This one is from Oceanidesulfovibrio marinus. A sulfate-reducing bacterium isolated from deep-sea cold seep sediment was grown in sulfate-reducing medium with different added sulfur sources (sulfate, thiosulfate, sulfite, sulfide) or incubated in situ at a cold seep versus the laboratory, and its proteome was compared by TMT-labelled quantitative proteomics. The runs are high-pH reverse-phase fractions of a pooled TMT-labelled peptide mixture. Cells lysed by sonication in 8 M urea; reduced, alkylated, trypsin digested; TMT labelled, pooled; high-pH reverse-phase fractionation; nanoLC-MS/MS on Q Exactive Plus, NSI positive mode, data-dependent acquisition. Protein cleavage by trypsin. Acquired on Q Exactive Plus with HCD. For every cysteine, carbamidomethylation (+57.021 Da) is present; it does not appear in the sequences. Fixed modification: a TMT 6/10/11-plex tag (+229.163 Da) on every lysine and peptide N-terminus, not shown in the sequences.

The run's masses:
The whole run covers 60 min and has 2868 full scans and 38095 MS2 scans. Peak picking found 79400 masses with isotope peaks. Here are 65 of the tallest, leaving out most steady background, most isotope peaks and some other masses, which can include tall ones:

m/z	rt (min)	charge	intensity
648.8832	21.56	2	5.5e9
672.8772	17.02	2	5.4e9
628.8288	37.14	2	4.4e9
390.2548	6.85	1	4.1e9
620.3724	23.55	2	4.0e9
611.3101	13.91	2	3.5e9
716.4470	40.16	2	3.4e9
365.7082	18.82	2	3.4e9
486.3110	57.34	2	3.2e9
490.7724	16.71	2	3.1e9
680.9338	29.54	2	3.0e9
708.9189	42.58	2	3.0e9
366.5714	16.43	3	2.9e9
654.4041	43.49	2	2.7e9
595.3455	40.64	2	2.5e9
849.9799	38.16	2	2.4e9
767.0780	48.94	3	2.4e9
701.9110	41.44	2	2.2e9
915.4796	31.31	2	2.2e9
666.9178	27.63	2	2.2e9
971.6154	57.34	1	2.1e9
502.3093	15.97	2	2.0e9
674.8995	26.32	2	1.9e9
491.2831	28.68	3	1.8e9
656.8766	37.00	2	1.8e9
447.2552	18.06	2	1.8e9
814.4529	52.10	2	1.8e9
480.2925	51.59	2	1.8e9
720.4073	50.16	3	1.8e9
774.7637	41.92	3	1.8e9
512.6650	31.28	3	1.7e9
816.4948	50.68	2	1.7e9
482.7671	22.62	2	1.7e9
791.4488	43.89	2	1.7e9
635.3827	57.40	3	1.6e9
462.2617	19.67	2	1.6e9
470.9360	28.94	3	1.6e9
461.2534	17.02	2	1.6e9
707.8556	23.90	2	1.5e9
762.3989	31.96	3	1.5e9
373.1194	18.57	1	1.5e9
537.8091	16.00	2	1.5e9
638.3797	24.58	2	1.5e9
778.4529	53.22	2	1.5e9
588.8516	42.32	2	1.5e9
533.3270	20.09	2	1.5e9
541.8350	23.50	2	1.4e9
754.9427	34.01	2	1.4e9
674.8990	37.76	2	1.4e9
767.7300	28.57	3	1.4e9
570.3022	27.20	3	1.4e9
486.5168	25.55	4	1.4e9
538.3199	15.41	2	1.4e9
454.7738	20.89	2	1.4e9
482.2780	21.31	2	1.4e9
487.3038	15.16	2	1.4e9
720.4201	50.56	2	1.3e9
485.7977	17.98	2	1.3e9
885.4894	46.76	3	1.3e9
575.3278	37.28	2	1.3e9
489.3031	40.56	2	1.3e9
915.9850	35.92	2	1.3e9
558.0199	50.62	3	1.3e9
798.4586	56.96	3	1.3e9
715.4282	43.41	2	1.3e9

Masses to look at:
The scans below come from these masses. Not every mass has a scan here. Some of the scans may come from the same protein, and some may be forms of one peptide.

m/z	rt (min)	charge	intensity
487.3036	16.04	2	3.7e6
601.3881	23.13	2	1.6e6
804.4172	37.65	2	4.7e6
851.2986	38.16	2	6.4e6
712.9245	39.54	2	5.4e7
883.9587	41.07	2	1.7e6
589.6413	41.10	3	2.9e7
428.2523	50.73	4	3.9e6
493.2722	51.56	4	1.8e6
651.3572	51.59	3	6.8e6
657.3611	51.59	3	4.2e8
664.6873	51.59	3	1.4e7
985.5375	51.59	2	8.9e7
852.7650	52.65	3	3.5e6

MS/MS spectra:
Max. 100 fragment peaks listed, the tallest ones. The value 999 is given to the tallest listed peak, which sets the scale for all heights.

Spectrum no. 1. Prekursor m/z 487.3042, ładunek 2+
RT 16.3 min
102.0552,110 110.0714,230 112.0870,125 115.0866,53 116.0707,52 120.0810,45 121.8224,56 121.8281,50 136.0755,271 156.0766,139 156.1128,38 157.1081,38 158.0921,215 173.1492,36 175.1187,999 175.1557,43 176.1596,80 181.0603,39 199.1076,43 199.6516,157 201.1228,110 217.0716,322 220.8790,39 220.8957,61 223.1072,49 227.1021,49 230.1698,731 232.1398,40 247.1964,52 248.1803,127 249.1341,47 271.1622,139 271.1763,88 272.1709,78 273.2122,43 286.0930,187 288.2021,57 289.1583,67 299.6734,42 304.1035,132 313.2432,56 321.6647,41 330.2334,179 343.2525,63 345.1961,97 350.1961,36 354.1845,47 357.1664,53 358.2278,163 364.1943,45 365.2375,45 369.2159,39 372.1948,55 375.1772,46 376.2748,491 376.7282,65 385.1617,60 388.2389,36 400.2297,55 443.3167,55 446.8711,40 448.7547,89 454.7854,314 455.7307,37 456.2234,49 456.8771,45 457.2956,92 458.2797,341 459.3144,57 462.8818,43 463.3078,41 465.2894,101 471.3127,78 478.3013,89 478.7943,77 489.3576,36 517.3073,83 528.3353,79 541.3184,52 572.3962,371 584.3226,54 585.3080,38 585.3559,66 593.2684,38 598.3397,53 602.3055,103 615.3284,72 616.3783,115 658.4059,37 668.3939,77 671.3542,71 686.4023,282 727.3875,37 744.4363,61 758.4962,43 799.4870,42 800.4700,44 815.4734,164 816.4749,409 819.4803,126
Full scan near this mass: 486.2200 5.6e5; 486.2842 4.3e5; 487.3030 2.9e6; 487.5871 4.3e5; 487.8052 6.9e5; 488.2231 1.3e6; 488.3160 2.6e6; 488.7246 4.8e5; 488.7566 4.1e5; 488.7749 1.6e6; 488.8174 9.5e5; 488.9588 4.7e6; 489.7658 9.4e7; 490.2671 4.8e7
Marked peaks: 175.1187 [y1 +R], 288.2021 [y2 +L], 517.3073 [y5 +AGT], 616.3783 [y6 +V], 358.2278 [b1 +Q], 457.2956 [b2 +V], 528.3353 [b3 +A], 585.3559 [b4 +G], 686.4023 [b5 +T], 799.4870 [b6 +L], 157.1081 [y1-H2O], 158.0921 [y1-NH3], 271.1763 [y2-NH3], 668.3939 [b5-H2O], 330.2334 [a1], 658.4059 [a5], 478.3013 [p-H2O++], 478.7943 [p-NH3++], 112.0870 [imm. R-NH3], 230.1698 [intact tag]
Candidate peptides:
#1 QVAGTLR (secure)
From: ATP synthase subunit alpha (atpA, A0A6P1ZNI9)

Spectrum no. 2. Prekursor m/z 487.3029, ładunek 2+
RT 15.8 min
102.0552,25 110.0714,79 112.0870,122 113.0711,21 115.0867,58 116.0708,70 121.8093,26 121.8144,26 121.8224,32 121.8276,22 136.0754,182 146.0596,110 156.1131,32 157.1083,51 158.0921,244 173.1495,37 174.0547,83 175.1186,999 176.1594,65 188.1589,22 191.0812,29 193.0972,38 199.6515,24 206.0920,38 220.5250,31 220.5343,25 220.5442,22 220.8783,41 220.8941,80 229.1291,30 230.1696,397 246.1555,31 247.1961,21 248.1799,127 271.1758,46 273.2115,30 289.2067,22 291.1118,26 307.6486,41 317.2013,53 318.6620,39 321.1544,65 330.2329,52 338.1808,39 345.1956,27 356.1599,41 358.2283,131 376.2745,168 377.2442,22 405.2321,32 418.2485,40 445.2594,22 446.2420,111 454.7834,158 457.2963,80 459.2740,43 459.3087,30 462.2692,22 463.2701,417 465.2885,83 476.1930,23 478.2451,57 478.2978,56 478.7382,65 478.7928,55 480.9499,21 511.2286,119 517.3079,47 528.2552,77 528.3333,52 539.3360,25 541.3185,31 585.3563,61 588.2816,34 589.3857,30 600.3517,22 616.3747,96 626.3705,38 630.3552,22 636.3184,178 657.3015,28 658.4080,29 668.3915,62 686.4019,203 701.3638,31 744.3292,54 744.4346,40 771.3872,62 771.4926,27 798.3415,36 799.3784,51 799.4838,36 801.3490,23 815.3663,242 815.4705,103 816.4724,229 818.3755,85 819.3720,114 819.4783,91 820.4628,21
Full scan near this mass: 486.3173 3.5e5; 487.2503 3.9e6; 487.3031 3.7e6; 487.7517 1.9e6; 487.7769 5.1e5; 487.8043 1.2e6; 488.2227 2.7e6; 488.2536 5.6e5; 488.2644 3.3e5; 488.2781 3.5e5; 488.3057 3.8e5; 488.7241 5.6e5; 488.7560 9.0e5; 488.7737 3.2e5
Same precursor as scan 1. Shared peaks include scan 1's b2, b3, b4, b5, b6, y1, y5 and y6.
Marked peaks: 175.1186 [y1 +R], 517.3079 [y5], 616.3747 [y6 +V], 358.2283 [b1 +Q], 457.2963 [b2 +V], 528.3333 [b3 +A], 585.3563 [b4 +G], 686.4019 [b5 +T], 799.4838 [b6 +L], 157.1083 [y1-H2O], 158.0921 [y1-NH3], 271.1758 [y2-NH3], 668.3915 [b5-H2O], 330.2329 [a1], 658.4080 [a5], 771.4926 [a6], 478.2978 [p-H2O++], 478.7928 [p-NH3++], 112.0870 [imm. R-NH3], 230.1696 [intact tag]
Candidate peptides:
#1 QVAGTLR (secure)
From: ATP synthase subunit alpha (atpA, A0A6P1ZNI9)

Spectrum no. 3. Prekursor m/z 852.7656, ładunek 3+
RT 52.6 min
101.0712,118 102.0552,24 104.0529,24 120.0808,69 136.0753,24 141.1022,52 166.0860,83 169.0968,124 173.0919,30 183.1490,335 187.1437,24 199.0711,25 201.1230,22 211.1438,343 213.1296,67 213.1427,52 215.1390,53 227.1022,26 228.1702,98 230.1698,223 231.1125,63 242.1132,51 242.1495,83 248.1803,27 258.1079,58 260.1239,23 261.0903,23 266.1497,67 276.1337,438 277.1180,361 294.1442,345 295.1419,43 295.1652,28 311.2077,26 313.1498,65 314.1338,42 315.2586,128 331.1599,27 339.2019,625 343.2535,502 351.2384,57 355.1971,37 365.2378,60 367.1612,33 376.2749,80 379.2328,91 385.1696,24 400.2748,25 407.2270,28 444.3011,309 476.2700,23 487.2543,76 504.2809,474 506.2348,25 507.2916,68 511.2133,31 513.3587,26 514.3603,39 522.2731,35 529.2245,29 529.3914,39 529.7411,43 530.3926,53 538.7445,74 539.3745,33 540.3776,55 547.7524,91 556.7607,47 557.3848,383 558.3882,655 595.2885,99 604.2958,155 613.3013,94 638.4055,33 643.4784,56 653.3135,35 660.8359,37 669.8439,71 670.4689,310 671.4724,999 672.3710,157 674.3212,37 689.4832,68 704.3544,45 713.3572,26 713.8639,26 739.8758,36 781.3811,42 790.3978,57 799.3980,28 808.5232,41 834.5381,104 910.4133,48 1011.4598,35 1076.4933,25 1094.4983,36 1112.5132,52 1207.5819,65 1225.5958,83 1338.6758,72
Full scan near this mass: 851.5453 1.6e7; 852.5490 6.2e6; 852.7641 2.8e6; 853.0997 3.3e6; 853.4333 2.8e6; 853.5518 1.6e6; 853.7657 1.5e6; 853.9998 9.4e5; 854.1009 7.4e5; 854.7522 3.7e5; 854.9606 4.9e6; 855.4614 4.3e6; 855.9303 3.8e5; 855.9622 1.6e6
Marked peaks: 166.0860 [y1 +F], 294.1442 [y2 +Q], 407.2270 [y3 +L], 504.2809 [y4 +P], 672.3710 [y6 +PA], 910.4133 [b6], 1011.4598 [b7 +T], 1112.5132 [b8 +T], 1225.5958 [b9 +I], 1338.6758 [b10 +I], 276.1337 [y2-H2O], 277.1180 [y2-NH3], 487.2543 [y4-NH3], 1094.4983 [b8-H2O], 1207.5819 [b9-H2O], 101.0712 [imm. Q], 102.0552 [imm. E], 104.0529 [imm. M], 120.0808 [imm. F], 136.0753 [imm. Y], 230.1698 [intact tag]
Candidate peptides:
#1 EGAMEYTTIISATASEPAPLQF (probable)
From: ATP synthase subunit alpha (atpA, A0A6P1ZNI9)

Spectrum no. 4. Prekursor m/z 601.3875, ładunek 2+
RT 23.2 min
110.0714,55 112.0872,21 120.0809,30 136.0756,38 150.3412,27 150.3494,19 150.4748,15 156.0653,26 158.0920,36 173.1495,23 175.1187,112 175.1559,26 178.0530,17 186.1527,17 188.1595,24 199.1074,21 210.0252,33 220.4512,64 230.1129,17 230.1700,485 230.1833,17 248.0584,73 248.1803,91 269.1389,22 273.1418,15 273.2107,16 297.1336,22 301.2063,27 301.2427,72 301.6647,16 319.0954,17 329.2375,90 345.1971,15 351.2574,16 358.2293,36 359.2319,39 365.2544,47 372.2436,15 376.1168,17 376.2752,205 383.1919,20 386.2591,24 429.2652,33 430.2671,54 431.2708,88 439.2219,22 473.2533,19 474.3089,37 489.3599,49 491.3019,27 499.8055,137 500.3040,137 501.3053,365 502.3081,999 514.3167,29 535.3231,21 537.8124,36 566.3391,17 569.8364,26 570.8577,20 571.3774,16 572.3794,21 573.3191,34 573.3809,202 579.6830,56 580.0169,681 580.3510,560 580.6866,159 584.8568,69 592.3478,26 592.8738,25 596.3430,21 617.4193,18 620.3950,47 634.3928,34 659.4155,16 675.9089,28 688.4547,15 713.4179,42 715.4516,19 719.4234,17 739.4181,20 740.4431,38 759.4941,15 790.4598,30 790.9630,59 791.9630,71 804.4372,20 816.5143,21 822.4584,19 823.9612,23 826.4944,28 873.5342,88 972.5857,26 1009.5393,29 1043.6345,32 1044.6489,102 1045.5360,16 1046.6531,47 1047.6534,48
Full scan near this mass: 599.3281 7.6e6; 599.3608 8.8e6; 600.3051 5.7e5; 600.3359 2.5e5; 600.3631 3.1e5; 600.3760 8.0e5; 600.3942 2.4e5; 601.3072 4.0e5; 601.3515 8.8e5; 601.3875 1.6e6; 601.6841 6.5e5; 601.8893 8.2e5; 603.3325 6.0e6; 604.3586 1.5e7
Marked peaks: 376.2752 [y1 +K], 489.3599 [y2 +I], 617.4193 [y3 +Q], 688.4547 [y4 +A], 759.4941 [y5 +A], 816.5143 [y6 +G], 873.5342 [y7 +G], 329.2375 [b1 +V], 386.2591 [b2 +G], 514.3167 [b4 +GA], 713.4179 [b6 +AQ], 826.4944 [b7 +I], 301.2427 [a1], 592.8738 [p-NH3++], 230.1700 [intact tag]
Candidate peptides:
#1 VGGAAQIK (probable)
From: ATP synthase subunit alpha (atpA, A0A6P1ZNI9)

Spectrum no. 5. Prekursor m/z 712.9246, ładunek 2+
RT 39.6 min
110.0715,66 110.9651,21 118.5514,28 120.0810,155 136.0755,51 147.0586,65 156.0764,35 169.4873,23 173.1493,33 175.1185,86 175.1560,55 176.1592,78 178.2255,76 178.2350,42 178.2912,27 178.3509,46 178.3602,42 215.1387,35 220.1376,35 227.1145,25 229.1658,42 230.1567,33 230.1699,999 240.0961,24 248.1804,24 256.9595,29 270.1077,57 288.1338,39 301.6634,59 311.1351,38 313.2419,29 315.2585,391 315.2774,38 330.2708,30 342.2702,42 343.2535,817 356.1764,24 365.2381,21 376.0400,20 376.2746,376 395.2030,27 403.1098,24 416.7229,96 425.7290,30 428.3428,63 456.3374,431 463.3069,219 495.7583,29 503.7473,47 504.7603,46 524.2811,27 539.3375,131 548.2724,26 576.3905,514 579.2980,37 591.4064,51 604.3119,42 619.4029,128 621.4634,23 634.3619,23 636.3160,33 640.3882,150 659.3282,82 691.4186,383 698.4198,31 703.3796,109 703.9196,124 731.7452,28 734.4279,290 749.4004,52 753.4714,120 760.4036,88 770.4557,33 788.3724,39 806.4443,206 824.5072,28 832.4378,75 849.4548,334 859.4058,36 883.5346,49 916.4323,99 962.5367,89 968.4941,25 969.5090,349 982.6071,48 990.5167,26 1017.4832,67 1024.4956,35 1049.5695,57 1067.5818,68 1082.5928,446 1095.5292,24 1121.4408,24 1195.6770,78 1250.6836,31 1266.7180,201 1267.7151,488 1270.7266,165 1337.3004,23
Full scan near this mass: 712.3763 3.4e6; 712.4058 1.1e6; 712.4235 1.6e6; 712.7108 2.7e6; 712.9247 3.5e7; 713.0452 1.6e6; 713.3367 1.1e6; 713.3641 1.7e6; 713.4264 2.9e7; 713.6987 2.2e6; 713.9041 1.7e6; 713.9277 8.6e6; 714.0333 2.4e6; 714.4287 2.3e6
Marked peaks: 376.2746 [y1 +K], 463.3069 [y2 +S], 576.3905 [y3 +L], 691.4186 [y4 +D], 806.4443 [y5 +D], 969.5090 [y6 +Y], 1082.5928 [y7 +I], 343.2535 [b1 +I], 456.3374 [b2 +I], 619.4029 [b3 +Y], 734.4279 [b4 +D], 849.4548 [b5 +D], 962.5367 [b6 +L], 1049.5695 [b7 +S], 315.2585 [a1], 428.3428 [a2], 591.4064 [a3], 703.9196 [p-H2O++], 136.0755 [imm. Y], 230.1699 [intact tag]
Candidate peptides:
#1 IIYDDLSK (secure)
From: ATP synthase subunit alpha (atpA, A0A6P1ZNI9)

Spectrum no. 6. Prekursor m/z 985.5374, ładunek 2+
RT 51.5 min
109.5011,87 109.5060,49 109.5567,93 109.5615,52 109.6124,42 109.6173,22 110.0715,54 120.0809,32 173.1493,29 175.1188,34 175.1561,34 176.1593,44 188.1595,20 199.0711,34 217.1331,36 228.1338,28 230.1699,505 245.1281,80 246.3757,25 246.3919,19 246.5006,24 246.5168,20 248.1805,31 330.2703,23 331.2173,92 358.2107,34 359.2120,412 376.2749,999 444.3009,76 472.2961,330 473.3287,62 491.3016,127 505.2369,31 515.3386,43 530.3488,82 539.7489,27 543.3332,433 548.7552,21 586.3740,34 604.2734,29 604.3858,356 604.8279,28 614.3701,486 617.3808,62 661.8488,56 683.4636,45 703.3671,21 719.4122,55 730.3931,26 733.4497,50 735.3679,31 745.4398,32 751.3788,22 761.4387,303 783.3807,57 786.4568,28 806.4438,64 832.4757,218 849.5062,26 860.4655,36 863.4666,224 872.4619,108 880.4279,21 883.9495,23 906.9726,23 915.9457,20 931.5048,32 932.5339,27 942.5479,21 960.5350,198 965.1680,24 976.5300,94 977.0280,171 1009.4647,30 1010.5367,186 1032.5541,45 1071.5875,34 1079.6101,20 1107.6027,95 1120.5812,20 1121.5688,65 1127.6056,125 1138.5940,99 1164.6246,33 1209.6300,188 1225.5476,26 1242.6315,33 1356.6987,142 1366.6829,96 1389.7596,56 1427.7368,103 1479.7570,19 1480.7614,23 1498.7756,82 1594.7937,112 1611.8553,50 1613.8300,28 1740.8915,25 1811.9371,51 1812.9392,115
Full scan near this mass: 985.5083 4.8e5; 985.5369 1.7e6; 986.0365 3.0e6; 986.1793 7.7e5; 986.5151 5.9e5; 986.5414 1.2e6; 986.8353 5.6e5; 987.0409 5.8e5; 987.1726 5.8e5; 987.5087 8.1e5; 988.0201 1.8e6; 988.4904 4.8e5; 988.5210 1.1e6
Marked peaks: 376.2749 [y1 +K], 491.3016 [y2 +D], 604.3858 [y3 +L], 719.4122 [y4 +D], 806.4438 [y5 +S], 863.4666 [y6 +G], 1010.5367 [y7 +F], 1138.5940 [y8 +Q], 1209.6300 [y9 +A], 1356.6987 [y10 +F], 1427.7368 [y11 +A], 1498.7756 [y12 +A], 1611.8553 [y13 +L], 359.2120 [b1 +E], 472.2961 [b2 +L], 543.3332 [b3 +A], 614.3701 [b4 +A], 761.4387 [b5 +F], 832.4757 [b6 +A], 960.5350 [b7 +Q], 1107.6027 [b8 +F], 1164.6246 [b9 +G], 1366.6829 [b11 +SD], 1479.7570 [b12 +L], 1594.7937 [b13 +D], 586.3740 [y3-H2O], 1120.5812 [y8-H2O], 1121.5688 [y8-NH3], 1480.7614 [y12-H2O], 331.2173 [a1], 444.3009 [a2], 515.3386 [a3], 932.5339 [a7], 1079.6101 [a8], 976.5300 [p-H2O++], 977.0280 [p-NH3++], 120.0809 [imm. F], 230.1699 [intact tag]
Candidate peptides:
#1 ELAAFAQFGSDLDK (secure)
From: ATP synthase subunit alpha (atpA, A0A6P1ZNI9)
Probably mixed in: ELSSSM(+15.99)ESEINLPFITADQSGPK, 3+, precursor 985.51. Ions: 473.3287 [y2], 530.3488 [y3], 617.3808 [y4], 745.4398 [y5], 860.4655 [y6], 880.4279 [b6], 931.5048 [y7], 1009.4647 [b7], 1032.5541 [y8], 1225.5476 [b9], 1389.7596 [y11]

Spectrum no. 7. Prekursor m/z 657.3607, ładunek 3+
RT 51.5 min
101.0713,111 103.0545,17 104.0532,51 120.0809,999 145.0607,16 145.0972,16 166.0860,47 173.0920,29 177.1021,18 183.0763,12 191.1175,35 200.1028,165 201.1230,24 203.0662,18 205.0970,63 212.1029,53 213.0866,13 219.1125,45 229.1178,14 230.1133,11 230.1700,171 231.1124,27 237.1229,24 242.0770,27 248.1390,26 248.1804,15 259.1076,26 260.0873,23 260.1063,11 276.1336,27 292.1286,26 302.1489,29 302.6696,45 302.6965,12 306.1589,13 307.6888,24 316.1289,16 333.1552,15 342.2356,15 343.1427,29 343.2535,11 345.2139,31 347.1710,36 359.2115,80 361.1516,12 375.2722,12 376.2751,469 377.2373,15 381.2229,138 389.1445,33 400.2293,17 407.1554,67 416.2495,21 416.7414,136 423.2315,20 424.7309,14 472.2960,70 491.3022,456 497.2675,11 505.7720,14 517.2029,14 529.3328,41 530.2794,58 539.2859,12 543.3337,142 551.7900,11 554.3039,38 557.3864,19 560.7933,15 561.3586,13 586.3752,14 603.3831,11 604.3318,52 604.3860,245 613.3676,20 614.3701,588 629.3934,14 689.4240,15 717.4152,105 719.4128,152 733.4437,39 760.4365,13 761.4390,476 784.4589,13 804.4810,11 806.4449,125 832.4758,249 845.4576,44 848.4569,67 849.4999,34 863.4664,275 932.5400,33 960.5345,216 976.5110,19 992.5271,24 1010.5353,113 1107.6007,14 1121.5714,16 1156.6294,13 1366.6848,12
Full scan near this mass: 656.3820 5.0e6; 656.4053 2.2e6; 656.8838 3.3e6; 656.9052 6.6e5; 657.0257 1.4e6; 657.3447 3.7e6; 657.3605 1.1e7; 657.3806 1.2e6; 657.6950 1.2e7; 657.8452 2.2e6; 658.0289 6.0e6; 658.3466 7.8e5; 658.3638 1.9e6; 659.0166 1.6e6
The same neutral mass as scan 6, at another charge and at about the same time. The peaks in common include scan 6's b11, y1, y2, y3, y4, y5, y6 and y7.
Marked peaks: 376.2751 [y1 +K], 491.3022 [y2 +D], 604.3860 [y3 +L], 302.6965 [y3++], 719.4128 [y4 +D], 806.4449 [y5 +S], 863.4664 [y6 +G], 1010.5353 [y7 +F], 505.7720 [y7++], 359.2115 [b1 +E], 472.2960 [b2 +L], 543.3337 [b3 +A], 614.3701 [b4 +A], 761.4390 [b5 +F], 832.4758 [b6 +A], 960.5345 [b7 +Q], 1107.6007 [b8 +F], 1366.6848 [b11 +GSD], 586.3752 [y3-H2O], 845.4576 [y6-H2O], 423.2315 [y6-H2O++], 992.5271 [y7-H2O], 1121.5714 [y8-NH3], 560.7933 [y8-H2O++], 733.4437 [a5], 804.4810 [a6], 932.5400 [a7], 145.0607 [int(GS)], 177.1021 [int(FG-CO)], 191.1175 [int(AF-CO)], 200.1028 [int(AQ)], 201.1230 [int(DL-CO)], 203.0662 [int(SD)], 205.0970 [int(FG)], 219.1125 [int(AF)], 229.1178 [int(DL)], 242.0770 [int(GSD-H2O)], 248.1390 [int(QF-CO)], 260.0873 [int(GSD)], 276.1336 [int(QF)], 292.1286 [int(FGS)], 333.1552 [int(QFG)], 347.1710 [int(FAQ)], 407.1554 [int(FGSD)], 101.0713 [imm. Q], 120.0809 [imm. F], 230.1700 [intact tag]
Candidate peptides:
#1 ELAAFAQFGSDLDK (secure)
From: ATP synthase subunit alpha (atpA, A0A6P1ZNI9)

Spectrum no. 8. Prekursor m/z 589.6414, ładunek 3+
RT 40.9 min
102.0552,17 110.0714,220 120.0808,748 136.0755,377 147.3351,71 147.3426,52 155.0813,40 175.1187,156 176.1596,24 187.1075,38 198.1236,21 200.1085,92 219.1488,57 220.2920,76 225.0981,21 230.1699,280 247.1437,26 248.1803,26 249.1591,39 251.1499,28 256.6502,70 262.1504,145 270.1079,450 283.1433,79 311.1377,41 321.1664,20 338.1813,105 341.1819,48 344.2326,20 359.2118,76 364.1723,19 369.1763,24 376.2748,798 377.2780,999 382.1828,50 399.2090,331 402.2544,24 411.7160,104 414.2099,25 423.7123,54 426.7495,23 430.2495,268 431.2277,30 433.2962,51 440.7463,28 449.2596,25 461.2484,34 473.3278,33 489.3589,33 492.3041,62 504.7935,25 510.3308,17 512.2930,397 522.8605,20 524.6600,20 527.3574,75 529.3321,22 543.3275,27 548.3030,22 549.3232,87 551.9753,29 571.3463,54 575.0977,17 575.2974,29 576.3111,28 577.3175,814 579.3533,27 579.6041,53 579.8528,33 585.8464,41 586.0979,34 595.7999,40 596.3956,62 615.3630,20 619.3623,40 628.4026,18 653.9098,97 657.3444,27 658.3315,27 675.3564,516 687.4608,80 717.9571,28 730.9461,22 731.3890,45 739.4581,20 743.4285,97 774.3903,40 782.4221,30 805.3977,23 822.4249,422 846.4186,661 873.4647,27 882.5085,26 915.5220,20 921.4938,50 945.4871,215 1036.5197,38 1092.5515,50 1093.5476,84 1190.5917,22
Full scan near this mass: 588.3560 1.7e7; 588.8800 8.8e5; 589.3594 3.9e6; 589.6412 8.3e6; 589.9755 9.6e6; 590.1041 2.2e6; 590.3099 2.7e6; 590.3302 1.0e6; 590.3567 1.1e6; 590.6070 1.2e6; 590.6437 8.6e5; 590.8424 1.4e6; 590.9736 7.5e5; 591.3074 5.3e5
Marked peaks: 175.1187 [y1 +R], 262.1504 [y2 +S], 399.2090 [y3 +H], 200.1085 [y3++], 512.2930 [y4 +L], 256.6502 [y4++], 675.3564 [y5 +Y], 338.1813 [y5++], 822.4249 [y6 +F], 411.7160 [y6++], 921.4938 [y7 +V], 461.2484 [y7++], 1036.5197 [y8 +D], 1093.5476 [y9 +G], 1190.5917 [y10 +P], 595.7999 [y10++], 359.2118 [b1 +E], 430.2495 [b2 +A], 577.3175 [b3 +F], 731.3890 [b5 +PG], 846.4186 [b6 +D], 945.4871 [b7 +V], 1092.5515 [b8 +F], 382.1828 [y3-NH3], 657.3444 [y5-H2O], 658.3315 [y5-NH3], 805.3977 [y6-NH3], 402.2544 [a2], 549.3232 [a3], 155.0813 [int(PG)], 219.1488 [int(VF-CO)], 225.0981 [int(HS)], 247.1437 [int(VF)], 251.1499 [int(LH)], 270.1079 [int(PGD)], 283.1433 [int(FY-CO)], 311.1377 [int(FY)], 369.1763 [int(PGDV)], 414.2099 [int(YLH)], 102.0552 [imm. E], 110.0714 [imm. H], 120.0808 [imm. F], 136.0755 [imm. Y], 230.1699 [intact tag]
Candidate peptides:
#1 EAFPGDVFYLHSR (secure)
From: ATP synthase subunit alpha (atpA, A0A6P1ZNI9)

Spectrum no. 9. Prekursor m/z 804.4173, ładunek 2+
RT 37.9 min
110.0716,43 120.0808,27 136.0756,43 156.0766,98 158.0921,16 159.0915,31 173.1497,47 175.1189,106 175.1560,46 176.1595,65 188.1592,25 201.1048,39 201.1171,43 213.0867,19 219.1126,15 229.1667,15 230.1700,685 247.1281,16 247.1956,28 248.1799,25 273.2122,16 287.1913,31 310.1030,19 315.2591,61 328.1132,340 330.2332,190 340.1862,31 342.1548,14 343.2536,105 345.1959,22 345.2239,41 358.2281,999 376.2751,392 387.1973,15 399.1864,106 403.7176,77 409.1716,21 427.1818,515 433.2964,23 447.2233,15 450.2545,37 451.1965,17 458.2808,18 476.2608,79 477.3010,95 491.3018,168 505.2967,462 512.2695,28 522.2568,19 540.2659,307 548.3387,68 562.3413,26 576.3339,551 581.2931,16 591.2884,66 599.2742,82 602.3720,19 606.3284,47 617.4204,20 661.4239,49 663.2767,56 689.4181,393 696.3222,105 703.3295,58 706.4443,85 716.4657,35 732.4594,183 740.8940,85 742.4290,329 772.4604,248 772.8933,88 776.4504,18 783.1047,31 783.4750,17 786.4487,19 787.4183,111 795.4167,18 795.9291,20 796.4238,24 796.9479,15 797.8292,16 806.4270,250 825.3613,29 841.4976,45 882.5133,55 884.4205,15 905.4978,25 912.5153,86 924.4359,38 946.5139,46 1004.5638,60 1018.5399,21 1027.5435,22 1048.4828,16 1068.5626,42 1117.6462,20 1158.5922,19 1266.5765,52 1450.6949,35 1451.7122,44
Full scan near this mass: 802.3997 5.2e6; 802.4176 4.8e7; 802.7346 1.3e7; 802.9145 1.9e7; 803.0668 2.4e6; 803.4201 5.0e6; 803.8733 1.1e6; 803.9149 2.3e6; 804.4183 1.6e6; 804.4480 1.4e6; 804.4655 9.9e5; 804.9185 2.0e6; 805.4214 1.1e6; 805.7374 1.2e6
Marked peaks: 175.1189 [y1 +R], 345.2239 [y3 +AV], 783.4750 [y7], 912.5153 [y8 +E], 1027.5435 [y9 +D], 1158.5922 [y10 +M], 287.1913 [b1 +G], 450.2545 [b2 +Y], 581.2931 [b3 +M], 696.3222 [b4 +D], 825.3613 [b5 +E], 924.4359 [b6 +V], 158.0921 [y1-NH3], 795.4167 [p-H2O++], 136.0756 [imm. Y], 230.1700 [intact tag]
Candidate peptides:
#1 GYMDEVPLEAVR (probable)
From: ATP synthase subunit alpha (atpA, A0A6P1ZNI9)

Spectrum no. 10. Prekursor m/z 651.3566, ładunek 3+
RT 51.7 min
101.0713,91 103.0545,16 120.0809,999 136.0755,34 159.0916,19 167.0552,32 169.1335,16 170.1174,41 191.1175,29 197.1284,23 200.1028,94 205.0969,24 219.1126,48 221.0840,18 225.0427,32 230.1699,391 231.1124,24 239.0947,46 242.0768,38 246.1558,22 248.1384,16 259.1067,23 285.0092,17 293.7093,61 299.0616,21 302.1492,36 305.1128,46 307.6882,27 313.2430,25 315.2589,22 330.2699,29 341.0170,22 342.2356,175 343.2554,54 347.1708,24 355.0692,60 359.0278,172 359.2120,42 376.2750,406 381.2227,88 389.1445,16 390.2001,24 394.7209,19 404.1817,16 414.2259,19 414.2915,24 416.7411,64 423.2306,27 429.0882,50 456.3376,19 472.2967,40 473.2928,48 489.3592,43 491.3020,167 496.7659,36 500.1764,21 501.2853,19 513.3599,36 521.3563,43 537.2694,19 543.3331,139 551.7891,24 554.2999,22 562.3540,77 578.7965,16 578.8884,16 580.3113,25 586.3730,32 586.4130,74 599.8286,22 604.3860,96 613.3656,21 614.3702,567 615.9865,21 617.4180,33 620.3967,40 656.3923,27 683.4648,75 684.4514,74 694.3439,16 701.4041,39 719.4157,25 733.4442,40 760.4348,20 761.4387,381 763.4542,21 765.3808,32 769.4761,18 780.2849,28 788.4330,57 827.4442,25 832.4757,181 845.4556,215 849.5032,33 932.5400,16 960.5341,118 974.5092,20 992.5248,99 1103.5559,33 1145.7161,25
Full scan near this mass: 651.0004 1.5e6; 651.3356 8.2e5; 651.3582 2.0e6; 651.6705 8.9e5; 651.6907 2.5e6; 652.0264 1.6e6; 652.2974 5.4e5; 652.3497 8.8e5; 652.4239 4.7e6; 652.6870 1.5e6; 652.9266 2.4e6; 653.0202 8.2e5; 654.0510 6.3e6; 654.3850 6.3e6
Against scan 6, the neutral mass is about 18.01 Da lighter. The peaks in common include that scan's b4, b5, b6, b7, y1, y2, y3 and y4. Shifted by that mass: that scan's y5 to 788.4330, y6 to 845.4556, y7 to 992.5248.
Marked peaks: 376.2750 [y1 +K], 491.3020 [y2 +D], 246.1558 [y2++], 604.3860 [y3 +L], 719.4157 [y4 +D], 788.4330 [y5 +S(-18.01)], 394.7209 [y5++], 845.4556 [y6 +G], 423.2306 [y6++], 992.5248 [y7 +F], 496.7659 [y7++], 359.2120 [b1 +E], 472.2967 [b2 +L], 543.3331 [b3 +A], 614.3702 [b4 +A], 761.4387 [b5 +F], 832.4757 [b6 +A], 960.5341 [b7 +Q], 473.2928 [y2-H2O], 586.3730 [y3-H2O], 701.4041 [y4-H2O], 827.4442 [y6-H2O], 414.2259 [y6-H2O++], 974.5092 [y7-H2O], 1103.5559 [y8-NH3], 551.7891 [y8-H2O++], 733.4442 [a5], 932.5400 [a7], 191.1175 [int(AF-CO)], 200.1028 [int(AQ)], 205.0969 [int(FG)], 219.1126 [int(AF)], 242.0768 [int(GS(-18.01)D)], 347.1708 [int(FAQ)], 389.1445 [int(FGS(-18.01)D)], 101.0713 [imm. Q], 120.0809 [imm. F], 230.1699 [intact tag]
Candidate peptides:
#1 ELAAFAQFGS(-18.01)DLDK (favoured)
#2 ELAAFAQFGSD(-18.01)LDK (outside chance)
Same sequence; the site is what is uncertain.
From: ATP synthase subunit alpha (atpA, A0A6P1ZNI9)

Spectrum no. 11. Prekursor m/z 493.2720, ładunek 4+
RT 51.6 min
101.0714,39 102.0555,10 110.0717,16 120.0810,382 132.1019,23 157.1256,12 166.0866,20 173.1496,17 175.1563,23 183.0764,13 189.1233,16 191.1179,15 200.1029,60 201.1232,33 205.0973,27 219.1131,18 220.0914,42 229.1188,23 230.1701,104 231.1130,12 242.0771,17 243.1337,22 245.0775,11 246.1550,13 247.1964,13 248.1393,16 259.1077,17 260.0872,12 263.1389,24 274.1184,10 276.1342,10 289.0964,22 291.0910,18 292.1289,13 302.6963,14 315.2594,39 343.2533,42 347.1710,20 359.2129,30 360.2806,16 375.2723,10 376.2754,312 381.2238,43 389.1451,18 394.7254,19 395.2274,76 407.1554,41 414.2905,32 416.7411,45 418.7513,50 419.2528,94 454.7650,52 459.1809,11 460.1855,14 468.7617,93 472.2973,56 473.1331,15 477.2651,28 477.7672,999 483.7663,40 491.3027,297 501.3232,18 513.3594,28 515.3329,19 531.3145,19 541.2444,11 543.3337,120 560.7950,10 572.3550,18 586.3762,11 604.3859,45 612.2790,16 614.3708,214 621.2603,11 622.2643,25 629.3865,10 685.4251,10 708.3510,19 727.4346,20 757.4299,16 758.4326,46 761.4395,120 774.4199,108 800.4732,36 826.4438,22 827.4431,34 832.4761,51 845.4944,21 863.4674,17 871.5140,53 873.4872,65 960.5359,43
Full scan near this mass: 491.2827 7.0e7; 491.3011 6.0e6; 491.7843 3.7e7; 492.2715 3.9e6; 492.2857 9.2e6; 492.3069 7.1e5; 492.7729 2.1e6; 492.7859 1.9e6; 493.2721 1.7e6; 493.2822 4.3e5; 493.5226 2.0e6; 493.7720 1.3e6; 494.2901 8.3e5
Same neutral mass as scan 6, in a different charge state and at about the same time. The peaks in common include scan 6's b4, b5, b6, b7, y1, y2, y3 and y6.
Marked peaks: 376.2754 [y1 +K], 491.3027 [y2 +D], 246.1550 [y2++], 604.3859 [y3 +L], 302.6963 [y3++], 863.4674 [y6 +GSD], 359.2129 [b1 +E], 472.2973 [b2 +L], 543.3337 [b3 +A], 614.3708 [b4 +A], 761.4395 [b5 +F], 832.4761 [b6 +A], 960.5359 [b7 +Q], 586.3762 [y3-H2O], 394.7254 [y5-H2O++], 560.7950 [y8-H2O++], 242.0771 [int(GSD-H2O)], 260.0872 [int(GSD)], 274.1184 [int(FGS-H2O)], 292.1289 [int(FGS)], 347.1710 [int(FAQ)], 407.1554 [int(FGSD)], 101.0714 [imm. Q], 102.0555 [imm. E], 120.0810 [imm. F], 230.1701 [intact tag]
Candidate peptides:
#1 ELAAFAQFGSDLDK (secure)
From: ATP synthase subunit alpha (atpA, A0A6P1ZNI9)

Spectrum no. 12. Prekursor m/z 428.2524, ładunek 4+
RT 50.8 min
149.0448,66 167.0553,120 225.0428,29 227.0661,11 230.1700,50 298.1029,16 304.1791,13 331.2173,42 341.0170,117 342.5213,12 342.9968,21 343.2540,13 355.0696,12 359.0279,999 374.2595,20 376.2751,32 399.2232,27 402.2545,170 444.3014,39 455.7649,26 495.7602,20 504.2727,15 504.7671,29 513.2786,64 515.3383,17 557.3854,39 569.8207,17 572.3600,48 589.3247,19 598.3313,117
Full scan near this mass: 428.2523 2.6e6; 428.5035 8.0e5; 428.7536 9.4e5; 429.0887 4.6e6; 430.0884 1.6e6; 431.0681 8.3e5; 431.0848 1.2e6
Marked peaks: 376.2751 [y1 +K], 513.2786 [y7++], 569.8207 [y8++ +L], 598.3313 [y9++ +G], 331.2173 [b1 +T], 402.2545 [b2 +A], 515.3383 [b3 +I], 572.3600 [b4 +G], 504.2727 [y7-H2O++], 504.7671 [y7-NH3++], 589.3247 [y9-H2O++], 374.2595 [a2], 230.1700 [intact tag]
Candidate peptides:
#1 TAIGLDAILAQK with a calcium ion in place of two protons (+37.947 Da) (unlocalised) (probable)
From: ATP synthase subunit alpha (atpA, A0A6P1ZNI9)

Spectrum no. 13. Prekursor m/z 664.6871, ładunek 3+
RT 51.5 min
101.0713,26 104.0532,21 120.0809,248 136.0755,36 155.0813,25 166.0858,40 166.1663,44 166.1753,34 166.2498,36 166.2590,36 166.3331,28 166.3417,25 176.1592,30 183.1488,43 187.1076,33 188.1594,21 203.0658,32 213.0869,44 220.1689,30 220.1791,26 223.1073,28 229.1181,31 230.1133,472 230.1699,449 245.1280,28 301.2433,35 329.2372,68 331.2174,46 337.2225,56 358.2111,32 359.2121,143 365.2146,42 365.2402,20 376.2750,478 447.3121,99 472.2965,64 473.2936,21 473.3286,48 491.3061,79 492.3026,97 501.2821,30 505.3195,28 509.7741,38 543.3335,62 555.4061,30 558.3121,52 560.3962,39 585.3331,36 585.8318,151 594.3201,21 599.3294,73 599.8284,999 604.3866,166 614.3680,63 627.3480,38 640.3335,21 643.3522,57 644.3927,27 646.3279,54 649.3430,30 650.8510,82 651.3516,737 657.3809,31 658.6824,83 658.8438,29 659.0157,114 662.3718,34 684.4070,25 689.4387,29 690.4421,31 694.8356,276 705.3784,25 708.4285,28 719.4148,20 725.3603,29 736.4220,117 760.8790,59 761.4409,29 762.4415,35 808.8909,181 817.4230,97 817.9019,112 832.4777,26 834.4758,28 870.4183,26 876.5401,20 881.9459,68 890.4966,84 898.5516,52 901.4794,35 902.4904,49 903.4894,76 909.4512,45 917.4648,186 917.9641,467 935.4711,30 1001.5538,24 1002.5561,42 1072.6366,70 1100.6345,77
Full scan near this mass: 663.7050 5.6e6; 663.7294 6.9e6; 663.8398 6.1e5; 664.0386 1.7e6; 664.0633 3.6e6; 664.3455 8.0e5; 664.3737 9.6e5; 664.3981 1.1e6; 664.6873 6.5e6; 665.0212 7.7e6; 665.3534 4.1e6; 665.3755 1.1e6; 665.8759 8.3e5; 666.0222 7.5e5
Against scan 7, the neutral mass is about 21.98 Da heavier. The peaks in common include that scan's b2, b3, b4, b5, b6, y1, y2 and y3.
Marked peaks: 376.2750 [y1 +K], 491.3061 [y2 +D], 604.3866 [y3 +L], 725.3603 [y11++], 760.8790 [y12++ +A], 817.4230 [y13++ +L], 359.2121 [b1 +E], 472.2965 [b2 +L], 543.3335 [b3 +A], 614.3680 [b4 +A], 761.4409 [b5 +F], 832.4777 [b6 +A], 473.2936 [y2-H2O], 331.2174 [a1], 658.6824 [p-H2O+++], 659.0157 [p-NH3+++], 101.0713 [imm. Q], 120.0809 [imm. F], 230.1699 [intact tag]
Candidate peptides:
#1 ELAAFAQFGSDLDK and a sodium ion in place of a proton (+21.982 Da), position not fixed by the fragments (probable)
From: ATP synthase subunit alpha (atpA, A0A6P1ZNI9)

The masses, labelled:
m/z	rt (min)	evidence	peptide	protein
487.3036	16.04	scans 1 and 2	QVAGTLR	atpA
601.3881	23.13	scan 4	VGGAAQIK	atpA
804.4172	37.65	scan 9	GYMDEVPLEAVR	atpA
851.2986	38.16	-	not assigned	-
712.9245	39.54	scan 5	IIYDDLSK	atpA
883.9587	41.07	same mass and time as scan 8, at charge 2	EAFPGDVFYLHSR	atpA
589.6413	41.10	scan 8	EAFPGDVFYLHSR	atpA
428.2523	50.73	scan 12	TAIGLDAILAQK + a calcium ion in place of two protons (+37.947 Da) (site open)	atpA
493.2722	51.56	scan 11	ELAAFAQFGSDLDK	atpA
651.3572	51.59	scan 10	ELAAFAQFGS(-18.01)DLDK (site uncertain)	atpA
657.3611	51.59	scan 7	ELAAFAQFGSDLDK	atpA
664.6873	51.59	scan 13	ELAAFAQFGSDLDK, carrying a sodium ion in place of a proton (+21.982 Da) at an undetermined site	atpA
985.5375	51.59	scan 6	ELAAFAQFGSDLDK	atpA
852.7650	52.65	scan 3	EGAMEYTTIISATASEPAPLQF	atpA

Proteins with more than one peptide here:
- Scans 1, 2, 3, 4, 5, 6, 7, 8, 9, 10, 11, 12 and 13: 8 peptides of ATP synthase subunit alpha (atpA, A0A6P1ZNI9). These scans cover residues 176-187, 215-236, 258-265, 284-296, 366-373, 377-383, 391-404 and 443-454 of its 502 residues.